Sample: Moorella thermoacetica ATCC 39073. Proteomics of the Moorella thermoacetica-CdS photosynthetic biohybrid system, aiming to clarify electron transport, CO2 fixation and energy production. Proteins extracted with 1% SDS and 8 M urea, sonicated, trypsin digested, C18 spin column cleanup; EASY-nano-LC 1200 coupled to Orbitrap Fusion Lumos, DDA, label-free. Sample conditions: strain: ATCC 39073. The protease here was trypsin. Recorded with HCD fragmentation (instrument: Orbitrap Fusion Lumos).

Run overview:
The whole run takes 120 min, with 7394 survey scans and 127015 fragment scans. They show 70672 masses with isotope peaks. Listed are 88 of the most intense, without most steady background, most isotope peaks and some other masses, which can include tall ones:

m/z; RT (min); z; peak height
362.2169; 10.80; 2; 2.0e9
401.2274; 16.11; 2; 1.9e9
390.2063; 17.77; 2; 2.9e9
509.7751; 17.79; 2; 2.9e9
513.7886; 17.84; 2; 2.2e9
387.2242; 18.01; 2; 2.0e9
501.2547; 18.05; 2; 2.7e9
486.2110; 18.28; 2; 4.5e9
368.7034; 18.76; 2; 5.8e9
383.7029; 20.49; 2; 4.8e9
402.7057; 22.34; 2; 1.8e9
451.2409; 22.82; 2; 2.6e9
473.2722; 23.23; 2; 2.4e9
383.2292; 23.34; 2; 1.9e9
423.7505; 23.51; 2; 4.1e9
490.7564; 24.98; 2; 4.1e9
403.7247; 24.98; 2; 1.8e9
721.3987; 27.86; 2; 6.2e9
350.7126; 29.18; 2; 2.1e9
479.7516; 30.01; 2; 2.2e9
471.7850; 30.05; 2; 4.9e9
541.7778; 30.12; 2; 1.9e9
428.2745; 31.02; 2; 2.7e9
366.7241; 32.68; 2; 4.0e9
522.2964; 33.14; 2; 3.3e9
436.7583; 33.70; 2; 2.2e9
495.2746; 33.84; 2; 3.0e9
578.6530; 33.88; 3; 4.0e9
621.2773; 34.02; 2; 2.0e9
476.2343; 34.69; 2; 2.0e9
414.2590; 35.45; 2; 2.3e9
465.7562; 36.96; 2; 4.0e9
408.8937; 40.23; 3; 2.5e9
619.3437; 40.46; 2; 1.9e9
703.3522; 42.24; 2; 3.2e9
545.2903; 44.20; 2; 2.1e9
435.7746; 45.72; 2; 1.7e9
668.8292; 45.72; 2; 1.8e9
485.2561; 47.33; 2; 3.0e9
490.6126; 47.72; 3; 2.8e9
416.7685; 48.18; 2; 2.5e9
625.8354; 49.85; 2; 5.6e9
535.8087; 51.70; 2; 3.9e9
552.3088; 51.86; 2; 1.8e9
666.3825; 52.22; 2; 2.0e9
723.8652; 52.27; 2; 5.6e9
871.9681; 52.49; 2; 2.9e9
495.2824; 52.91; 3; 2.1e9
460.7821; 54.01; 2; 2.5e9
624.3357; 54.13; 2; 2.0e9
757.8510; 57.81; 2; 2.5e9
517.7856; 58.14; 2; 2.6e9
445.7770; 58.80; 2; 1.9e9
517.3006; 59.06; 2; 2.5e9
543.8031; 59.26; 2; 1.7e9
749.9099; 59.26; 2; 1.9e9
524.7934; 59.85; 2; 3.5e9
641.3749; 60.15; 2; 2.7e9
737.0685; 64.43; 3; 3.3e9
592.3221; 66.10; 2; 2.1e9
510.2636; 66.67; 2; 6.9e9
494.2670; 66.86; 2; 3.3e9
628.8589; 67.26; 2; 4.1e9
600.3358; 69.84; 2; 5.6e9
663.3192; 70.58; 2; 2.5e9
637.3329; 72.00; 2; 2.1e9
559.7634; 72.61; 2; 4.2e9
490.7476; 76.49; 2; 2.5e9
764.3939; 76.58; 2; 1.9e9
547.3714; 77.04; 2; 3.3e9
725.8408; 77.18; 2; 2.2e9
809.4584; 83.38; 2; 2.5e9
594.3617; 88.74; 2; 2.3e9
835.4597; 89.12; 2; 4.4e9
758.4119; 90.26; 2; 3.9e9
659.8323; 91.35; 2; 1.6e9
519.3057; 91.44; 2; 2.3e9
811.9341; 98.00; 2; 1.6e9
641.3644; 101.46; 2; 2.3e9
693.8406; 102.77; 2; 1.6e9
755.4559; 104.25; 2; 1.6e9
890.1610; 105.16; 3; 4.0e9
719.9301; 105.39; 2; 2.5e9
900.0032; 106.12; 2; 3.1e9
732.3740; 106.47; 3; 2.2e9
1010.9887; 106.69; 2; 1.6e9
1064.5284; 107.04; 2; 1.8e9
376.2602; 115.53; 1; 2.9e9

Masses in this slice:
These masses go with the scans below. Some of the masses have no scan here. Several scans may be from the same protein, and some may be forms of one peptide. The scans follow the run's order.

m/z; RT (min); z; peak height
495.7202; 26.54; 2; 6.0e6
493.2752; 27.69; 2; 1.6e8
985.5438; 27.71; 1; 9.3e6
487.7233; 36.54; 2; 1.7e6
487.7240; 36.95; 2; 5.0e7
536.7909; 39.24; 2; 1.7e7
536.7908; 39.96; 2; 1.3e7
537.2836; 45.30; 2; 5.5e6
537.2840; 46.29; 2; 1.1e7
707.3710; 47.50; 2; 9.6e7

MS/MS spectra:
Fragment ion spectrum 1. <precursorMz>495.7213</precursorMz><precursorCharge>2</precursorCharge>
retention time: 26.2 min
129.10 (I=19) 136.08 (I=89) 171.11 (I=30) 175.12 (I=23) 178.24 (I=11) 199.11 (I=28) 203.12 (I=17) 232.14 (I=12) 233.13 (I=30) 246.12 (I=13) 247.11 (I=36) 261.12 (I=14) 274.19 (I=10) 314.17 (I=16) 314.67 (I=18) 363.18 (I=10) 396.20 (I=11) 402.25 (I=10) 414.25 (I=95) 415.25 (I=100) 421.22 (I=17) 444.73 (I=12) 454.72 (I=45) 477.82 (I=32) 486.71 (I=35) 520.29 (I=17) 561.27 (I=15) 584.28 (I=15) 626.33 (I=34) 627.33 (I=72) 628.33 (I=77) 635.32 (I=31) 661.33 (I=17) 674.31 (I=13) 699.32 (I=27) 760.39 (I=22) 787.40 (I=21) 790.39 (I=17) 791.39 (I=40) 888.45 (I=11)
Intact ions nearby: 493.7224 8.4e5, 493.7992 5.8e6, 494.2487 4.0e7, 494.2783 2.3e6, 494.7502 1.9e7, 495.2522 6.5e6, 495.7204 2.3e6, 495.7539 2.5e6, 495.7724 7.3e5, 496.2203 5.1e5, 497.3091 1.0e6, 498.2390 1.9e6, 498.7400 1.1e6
Fragment annotation: 175.12 is y1 +R, 274.19 is y2 +V, 421.22 is y3 +M(ox), 584.28 is y4 +Y, 699.32 is y5 +D, 520.29 is y4-CH4SO, 635.32 is y5-CH4SO, 486.71 is p-H2O++, 136.08 is imm Y
Putative IDs:
* QYDYM(ox)VR - 0.99
Source protein: Phosphoribosylformylglycinamidine synthase subunit PurL (purL, Q2RGU5)

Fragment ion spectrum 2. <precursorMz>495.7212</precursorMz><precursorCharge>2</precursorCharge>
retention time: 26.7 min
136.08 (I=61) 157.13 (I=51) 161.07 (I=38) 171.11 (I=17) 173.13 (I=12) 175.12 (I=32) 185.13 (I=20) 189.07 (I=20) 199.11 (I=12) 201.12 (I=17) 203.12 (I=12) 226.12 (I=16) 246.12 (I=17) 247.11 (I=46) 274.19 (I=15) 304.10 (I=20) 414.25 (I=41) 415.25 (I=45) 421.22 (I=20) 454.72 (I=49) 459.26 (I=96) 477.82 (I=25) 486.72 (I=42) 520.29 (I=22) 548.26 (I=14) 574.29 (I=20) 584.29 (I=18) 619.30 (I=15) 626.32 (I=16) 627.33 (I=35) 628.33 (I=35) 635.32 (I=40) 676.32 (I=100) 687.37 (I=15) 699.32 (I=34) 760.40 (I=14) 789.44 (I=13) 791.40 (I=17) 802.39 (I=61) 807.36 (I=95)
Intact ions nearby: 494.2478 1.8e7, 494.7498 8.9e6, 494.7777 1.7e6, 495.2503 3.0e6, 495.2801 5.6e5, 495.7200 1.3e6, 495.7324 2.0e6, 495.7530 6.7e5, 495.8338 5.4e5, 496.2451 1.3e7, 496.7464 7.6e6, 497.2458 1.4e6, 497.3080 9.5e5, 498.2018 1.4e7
Same precursor as scan 1 and at about the same time. The peaks in common include that scan's y1, y2, y3, y4 and y5.
Fragment annotation: 175.12 is y1 +R, 274.19 is y2 +V, 421.22 is y3 +M(ox), 584.29 is y4 +Y, 699.32 is y5 +D, 520.29 is y4-CH4SO, 635.32 is y5-CH4SO, 486.72 is p-H2O++, 136.08 is imm Y
Putative IDs:
* QYDYM(ox)VR - 0.99
Source protein: Phosphoribosylformylglycinamidine synthase subunit PurL (purL, Q2RGU5)

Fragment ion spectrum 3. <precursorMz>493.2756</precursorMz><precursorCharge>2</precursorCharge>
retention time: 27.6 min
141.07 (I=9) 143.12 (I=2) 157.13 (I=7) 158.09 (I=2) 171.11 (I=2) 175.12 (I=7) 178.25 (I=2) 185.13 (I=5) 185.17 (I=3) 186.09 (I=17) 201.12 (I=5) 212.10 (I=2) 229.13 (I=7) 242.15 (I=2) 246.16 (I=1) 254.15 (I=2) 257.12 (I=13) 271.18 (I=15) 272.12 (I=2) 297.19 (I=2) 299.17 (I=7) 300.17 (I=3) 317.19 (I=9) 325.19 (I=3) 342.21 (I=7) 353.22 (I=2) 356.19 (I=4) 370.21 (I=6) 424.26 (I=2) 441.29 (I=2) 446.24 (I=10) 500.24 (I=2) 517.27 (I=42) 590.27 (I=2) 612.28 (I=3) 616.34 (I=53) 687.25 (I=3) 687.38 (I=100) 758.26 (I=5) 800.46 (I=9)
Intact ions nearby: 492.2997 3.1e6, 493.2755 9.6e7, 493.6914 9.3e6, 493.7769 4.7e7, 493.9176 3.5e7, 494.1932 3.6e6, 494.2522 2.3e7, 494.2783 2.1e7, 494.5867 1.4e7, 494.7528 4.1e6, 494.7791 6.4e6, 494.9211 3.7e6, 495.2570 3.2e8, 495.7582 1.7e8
Fragment annotation: 175.12 is y1 +R, 246.16 is y2 +A, 317.19 is y3 +A, 446.24 is y4 +E, 517.27 is y5 +A, 616.34 is y6 +V, 687.38 is y7 +A, 800.46 is y8 +I, 186.09 is b3 +GGA, 299.17 is b4 +I, 370.21 is b5 +A, 229.13 is y2-NH3, 300.17 is y3-NH3, 500.24 is y5-NH3, 158.09 is a3, 271.18 is a4, 342.21 is a5, 143.12 is internal AV-CO, 157.13 is internal AI-CO, 171.11 is internal AV, 185.13 is internal AI, 242.15 is internal GAI, 272.12 is internal AEA
Putative IDs:
* GGAIAVAEAAR - 0.99
Source protein: Phosphoribosylformylglycinamidine synthase subunit PurL (purL, Q2RGU5)

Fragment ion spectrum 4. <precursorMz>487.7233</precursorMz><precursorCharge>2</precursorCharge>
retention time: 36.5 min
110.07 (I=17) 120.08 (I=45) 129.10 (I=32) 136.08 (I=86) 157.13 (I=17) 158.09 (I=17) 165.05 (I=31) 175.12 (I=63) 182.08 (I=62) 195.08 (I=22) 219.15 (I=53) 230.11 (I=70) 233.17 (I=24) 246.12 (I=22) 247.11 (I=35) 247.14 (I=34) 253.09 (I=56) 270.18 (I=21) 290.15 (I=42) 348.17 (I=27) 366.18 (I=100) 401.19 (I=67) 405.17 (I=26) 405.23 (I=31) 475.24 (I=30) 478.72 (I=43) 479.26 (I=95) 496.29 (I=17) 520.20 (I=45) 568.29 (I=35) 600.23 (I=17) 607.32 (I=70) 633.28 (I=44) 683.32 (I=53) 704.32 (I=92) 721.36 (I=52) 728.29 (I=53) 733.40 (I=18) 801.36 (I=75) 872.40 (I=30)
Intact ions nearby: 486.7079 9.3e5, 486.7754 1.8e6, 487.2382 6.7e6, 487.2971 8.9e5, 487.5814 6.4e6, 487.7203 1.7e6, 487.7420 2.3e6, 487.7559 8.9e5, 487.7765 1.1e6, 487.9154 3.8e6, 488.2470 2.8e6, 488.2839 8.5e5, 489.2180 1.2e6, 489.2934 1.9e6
Relative to scan 2, the neutral mass is about 16.00 Da lighter. Recurring here: scan 2's y1. Shifted by that mass: scan 2's y3 to 405.23, y4 to 568.29, y5 to 683.32.
Fragment annotation: 175.12 is y1 +R, 405.23 is y3 +MV, 568.29 is y4 +Y, 683.32 is y5 +D, 158.09 is y1-NH3, 478.72 is p-H2O++, 136.08 is imm Y
Putative IDs:
* QYDYMVR - 0.99
Source protein: Phosphoribosylformylglycinamidine synthase subunit PurL (purL, Q2RGU5)

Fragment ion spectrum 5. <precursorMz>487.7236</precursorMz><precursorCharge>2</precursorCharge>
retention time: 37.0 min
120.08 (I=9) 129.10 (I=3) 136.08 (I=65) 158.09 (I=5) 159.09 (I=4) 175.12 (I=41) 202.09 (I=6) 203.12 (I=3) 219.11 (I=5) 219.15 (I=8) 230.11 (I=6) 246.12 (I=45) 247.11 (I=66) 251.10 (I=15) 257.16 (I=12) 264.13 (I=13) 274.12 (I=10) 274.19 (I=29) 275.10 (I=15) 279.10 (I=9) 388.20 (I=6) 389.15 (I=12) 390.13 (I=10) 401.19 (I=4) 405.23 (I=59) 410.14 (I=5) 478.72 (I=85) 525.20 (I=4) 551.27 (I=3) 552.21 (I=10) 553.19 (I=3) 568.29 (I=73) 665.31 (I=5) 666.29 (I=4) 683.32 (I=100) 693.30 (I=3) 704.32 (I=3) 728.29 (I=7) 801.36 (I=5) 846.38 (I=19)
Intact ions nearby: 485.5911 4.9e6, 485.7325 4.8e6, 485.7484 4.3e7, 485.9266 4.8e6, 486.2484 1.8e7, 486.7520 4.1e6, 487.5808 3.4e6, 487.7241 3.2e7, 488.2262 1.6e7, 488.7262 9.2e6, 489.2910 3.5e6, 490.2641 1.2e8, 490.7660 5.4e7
The same precursor as scan 4 and at about the same time. The peaks in common include scan 4's y1, y3, y4 and y5.
Fragment annotation: 175.12 is y1 +R, 274.19 is y2 +V, 405.23 is y3 +M, 568.29 is y4 +Y, 683.32 is y5 +D, 846.38 is y6 +Y, 158.09 is y1-NH3, 257.16 is y2-NH3, 388.20 is y3-NH3, 551.27 is y4-NH3, 665.31 is y5-H2O, 666.29 is y5-NH3, 274.12 is b2-H2O, 275.10 is b2-NH3, 389.15 is b3-H2O, 390.13 is b3-NH3, 552.21 is b4-H2O, 553.19 is b4-NH3, 264.13 is a2, 478.72 is p-H2O++, 251.10 is internal YD-CO, 279.10 is internal YD, 410.14 is internal DYM, 136.08 is imm Y
Putative IDs:
* QYDYMVR - 0.99
Source protein: Phosphoribosylformylglycinamidine synthase subunit PurL (purL, Q2RGU5)

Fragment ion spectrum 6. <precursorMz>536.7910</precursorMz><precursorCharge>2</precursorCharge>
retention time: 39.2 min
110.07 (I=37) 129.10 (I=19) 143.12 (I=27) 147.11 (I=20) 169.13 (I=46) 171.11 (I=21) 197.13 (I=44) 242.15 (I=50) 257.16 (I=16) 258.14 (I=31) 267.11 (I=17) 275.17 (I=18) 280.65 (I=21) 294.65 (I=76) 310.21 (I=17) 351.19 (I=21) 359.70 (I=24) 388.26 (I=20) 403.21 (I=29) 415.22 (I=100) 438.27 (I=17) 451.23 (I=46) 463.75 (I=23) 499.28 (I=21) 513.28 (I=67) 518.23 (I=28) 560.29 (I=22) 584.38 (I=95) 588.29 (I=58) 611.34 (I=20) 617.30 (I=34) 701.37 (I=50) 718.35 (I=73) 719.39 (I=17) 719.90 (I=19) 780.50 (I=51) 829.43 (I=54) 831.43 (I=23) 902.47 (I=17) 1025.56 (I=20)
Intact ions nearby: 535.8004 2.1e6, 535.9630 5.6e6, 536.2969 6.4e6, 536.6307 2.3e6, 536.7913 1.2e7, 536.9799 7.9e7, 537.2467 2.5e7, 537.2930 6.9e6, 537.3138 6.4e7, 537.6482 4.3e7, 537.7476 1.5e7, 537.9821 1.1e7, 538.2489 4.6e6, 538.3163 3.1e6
Fragment annotation: 403.21 is y4, 518.23 is y5 +D, 617.30 is y6 +V, 718.35 is y7 +T, 831.43 is y8 +L, 902.47 is y9 +A, 171.11 is b2 +GL, 242.15 is b3 +A, 438.27 is b5-H2O, 143.12 is a2
Putative IDs:
* GLALTVDGNGR - 0.99
Source protein: Phosphoribosylformylglycinamidine synthase subunit PurL (purL, Q2RGU5)
Looks chimeric with: HEALHLQPVPVIQK [z=3] - 147.11 is y1, 267.11 is b2, 275.17 is y2, 388.26 is y3, 451.23 is b4, 584.38 is y5, 588.29 is b5, 701.37 is b6, 780.50 is y7, 829.43 is b7, 1025.56 is b9

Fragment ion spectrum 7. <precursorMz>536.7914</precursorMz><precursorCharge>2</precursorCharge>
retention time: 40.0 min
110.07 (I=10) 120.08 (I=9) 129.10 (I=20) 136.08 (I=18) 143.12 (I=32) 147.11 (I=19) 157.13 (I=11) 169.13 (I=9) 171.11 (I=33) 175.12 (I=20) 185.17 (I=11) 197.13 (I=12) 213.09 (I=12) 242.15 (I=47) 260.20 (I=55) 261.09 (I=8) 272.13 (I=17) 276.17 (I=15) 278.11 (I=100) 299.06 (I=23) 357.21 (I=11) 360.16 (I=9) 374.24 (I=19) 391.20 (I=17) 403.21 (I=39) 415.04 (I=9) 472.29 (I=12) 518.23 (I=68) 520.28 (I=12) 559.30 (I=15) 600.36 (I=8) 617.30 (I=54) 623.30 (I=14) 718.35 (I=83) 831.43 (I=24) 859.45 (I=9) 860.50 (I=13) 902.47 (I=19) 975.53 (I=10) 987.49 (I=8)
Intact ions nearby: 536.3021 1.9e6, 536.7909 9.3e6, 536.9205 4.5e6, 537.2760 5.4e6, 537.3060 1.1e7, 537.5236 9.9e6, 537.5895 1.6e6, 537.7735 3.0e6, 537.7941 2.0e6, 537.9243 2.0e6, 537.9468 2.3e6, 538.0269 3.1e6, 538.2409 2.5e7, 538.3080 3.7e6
Same precursor as scan 6. The peaks in common include scan 6's b2, b3, y4, y5, y6, y7, y8 and y9.
Fragment annotation: 175.12 is y1 +R, 403.21 is y4 +GNG, 518.23 is y5 +D, 617.30 is y6 +V, 718.35 is y7 +T, 831.43 is y8 +L, 902.47 is y9 +A, 171.11 is b2 +GL, 242.15 is b3 +A, 143.12 is a2, 272.13 is internal VDG
Putative IDs:
* GLALTVDGNGR - 0.99
Source protein: Phosphoribosylformylglycinamidine synthase subunit PurL (purL, Q2RGU5)

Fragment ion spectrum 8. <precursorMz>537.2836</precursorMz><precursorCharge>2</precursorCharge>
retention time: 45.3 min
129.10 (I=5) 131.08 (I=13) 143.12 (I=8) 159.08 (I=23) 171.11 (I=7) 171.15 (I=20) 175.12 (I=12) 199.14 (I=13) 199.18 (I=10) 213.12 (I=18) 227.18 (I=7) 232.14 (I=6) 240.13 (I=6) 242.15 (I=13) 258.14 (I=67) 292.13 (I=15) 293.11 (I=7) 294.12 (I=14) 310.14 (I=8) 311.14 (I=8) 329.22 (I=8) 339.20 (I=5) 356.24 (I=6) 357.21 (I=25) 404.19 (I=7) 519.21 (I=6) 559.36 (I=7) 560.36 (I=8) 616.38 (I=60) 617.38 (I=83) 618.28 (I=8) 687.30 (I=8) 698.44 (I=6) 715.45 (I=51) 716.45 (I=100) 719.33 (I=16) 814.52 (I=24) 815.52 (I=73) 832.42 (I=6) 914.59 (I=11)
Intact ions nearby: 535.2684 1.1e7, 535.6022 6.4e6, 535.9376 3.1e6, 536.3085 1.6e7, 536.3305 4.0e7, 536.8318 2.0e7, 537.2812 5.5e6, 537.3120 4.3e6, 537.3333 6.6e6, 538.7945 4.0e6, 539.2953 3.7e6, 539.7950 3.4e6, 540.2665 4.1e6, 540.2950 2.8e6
Compared with scan 7, this peptide measures about 0.98 Da heavier. Shared peaks include scan 7's b2, b3 and y1. Moved by the same mass: that scan's y4 to 404.19, y5 to 519.21, y6 to 618.28, y7 to 719.33, y8 to 832.42.
Fragment annotation: 175.12 is y1 +R, 232.14 is y2 +G, 404.19 is y4 +GN(deam), 519.21 is y5 +D, 618.28 is y6 +V, 719.33 is y7 +T, 832.42 is y8 +L, 171.11 is b2 +GL, 242.15 is b3 +A, 143.12 is a2
Putative IDs:
* GLALTVDGN(deam)GR - 0.85
Source protein: Phosphoribosylformylglycinamidine synthase subunit PurL (purL, Q2RGU5)

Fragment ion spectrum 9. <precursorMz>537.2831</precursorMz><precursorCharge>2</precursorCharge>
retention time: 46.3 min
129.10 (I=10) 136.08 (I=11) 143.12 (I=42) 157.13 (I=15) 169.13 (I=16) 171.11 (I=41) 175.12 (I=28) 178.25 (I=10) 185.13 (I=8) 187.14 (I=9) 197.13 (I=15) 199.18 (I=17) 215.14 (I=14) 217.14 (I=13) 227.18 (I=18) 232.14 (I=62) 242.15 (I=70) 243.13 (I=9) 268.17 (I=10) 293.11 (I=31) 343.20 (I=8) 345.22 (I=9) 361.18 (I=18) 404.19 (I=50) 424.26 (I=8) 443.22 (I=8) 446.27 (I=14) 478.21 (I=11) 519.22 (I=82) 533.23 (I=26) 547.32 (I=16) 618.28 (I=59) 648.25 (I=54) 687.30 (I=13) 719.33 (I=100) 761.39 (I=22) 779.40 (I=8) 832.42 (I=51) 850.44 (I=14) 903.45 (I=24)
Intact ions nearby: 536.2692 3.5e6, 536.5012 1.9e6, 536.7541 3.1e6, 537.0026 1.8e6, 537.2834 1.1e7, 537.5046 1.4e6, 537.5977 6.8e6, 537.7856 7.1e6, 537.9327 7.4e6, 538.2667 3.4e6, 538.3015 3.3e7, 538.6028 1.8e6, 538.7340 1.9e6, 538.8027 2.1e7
The same precursor as scan 8. Shared peaks include that scan's b3, y1, y2, y4, y5, y6, y7 and y8.
Fragment annotation: 175.12 is y1 +R, 232.14 is y2 +G, 404.19 is y4 +GN(deam), 519.22 is y5 +D, 618.28 is y6 +V, 719.33 is y7 +T, 832.42 is y8 +L, 903.45 is y9 +A, 171.11 is b2 +GL, 242.15 is b3 +A, 443.22 is y9-H2O++, 143.12 is a2, 157.13 is internal LA-CO, 185.13 is internal LA, 187.14 is internal LT-CO, 197.13 is internal LT-H2O, 215.14 is internal LT
Putative IDs:
* GLALTVDGN(deam)GR - 0.99
Source protein: Phosphoribosylformylglycinamidine synthase subunit PurL (purL, Q2RGU5)

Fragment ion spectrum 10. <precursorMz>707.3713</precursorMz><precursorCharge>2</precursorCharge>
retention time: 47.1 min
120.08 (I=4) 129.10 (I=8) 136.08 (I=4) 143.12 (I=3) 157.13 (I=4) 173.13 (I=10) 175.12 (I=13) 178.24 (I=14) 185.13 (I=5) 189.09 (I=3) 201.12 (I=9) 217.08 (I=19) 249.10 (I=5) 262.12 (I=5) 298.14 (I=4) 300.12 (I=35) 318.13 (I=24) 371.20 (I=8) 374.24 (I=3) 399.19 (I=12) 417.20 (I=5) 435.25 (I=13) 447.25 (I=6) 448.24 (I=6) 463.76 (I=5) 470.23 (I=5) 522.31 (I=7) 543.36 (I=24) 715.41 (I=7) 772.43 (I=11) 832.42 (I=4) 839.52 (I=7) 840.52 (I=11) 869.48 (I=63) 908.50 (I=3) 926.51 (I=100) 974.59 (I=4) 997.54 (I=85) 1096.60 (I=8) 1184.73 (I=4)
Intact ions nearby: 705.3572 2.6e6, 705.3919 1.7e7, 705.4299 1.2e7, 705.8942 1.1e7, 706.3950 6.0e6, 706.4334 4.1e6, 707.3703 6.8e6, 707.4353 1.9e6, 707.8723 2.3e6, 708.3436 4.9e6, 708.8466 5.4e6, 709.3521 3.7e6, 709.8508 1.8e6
Fragment annotation: 175.12 is y1 +R, 543.36 is y5, 715.41 is y7 +GD, 772.43 is y8 +G, 869.48 is y9 +P, 435.25 is y9++, 926.51 is y10 +G, 463.76 is y10++, 997.54 is y11 +A, 1096.60 is y12 +V, 217.08 is b2 +TD, 318.13 is b3 +T, 417.20 is b4 +V, 908.50 is y10-H2O, 300.12 is b3-H2O, 399.19 is b4-H2O, 470.23 is b5-H2O, 189.09 is a2, 157.13 is internal AI-CO, 173.13 is internal TV-CO, 185.13 is internal AI, 201.12 is internal TV
Putative IDs:
* TDTVAGPGGDAAILR - 0.99
Source protein: Phosphoribosylformylglycinamidine synthase subunit PurL (purL, Q2RGU5)

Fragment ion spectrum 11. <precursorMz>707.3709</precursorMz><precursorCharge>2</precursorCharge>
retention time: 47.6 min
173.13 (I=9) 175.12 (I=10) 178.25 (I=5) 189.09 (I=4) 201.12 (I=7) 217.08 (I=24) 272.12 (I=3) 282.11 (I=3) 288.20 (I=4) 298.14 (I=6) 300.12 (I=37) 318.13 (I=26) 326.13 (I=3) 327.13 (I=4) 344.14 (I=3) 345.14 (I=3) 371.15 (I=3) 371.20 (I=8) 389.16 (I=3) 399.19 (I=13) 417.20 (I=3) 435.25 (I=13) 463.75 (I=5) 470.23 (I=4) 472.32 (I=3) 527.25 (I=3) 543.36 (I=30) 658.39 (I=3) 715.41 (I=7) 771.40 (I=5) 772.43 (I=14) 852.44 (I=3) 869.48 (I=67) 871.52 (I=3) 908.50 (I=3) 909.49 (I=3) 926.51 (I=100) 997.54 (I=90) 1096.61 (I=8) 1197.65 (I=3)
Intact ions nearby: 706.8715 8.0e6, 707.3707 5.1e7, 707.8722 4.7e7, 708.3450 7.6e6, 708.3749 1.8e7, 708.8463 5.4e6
Same precursor as scan 10 and at about the same time. The peaks in common include that scan's y7, y8, y9, y9++, y10, y10++, y11 and y12.
Fragment annotation: 175.12 is y1 +R, 288.20 is y2 +L, 472.32 is y4 +AI, 543.36 is y5 +A, 658.39 is y6 +D, 715.41 is y7 +G, 772.43 is y8 +G, 869.48 is y9 +P, 435.25 is y9++, 926.51 is y10 +G, 463.75 is y10++, 997.54 is y11 +A, 1096.61 is y12 +V, 1197.65 is y13 +T, 217.08 is b2 +TD, 318.13 is b3 +T, 417.20 is b4 +V, 908.50 is y10-H2O, 909.49 is y10-NH3, 300.12 is b3-H2O, 399.19 is b4-H2O, 470.23 is b5-H2O, 527.25 is b6-H2O, 189.09 is a2, 173.13 is internal TV-CO, 201.12 is internal TV, 327.13 is internal PGGD
Putative IDs:
* TDTVAGPGGDAAILR - 0.99
Source protein: Phosphoribosylformylglycinamidine synthase subunit PurL (purL, Q2RGU5)

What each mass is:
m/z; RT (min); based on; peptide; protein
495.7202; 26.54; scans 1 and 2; QYDYM(ox)VR; purL
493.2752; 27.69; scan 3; GGAIAVAEAAR; purL
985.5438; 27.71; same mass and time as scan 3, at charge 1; GGAIAVAEAAR; purL
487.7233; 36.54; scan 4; QYDYMVR; purL
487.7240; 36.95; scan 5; QYDYMVR; purL
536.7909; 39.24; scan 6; GLALTVDGNGR; purL
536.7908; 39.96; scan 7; GLALTVDGNGR; purL
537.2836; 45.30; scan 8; GLALTVDGN(deam)GR; purL
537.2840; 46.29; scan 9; GLALTVDGN(deam)GR; purL
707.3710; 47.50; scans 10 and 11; TDTVAGPGGDAAILR; purL

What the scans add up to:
- Scans 1, 2, 3, 4, 5, 6, 7, 8, 9, 10 and 11: 4 peptides of Phosphoribosylformylglycinamidine synthase subunit PurL (purL, Q2RGU5). These scans cover residues 418-439, 446-456 and 465-475 of its 733 residues.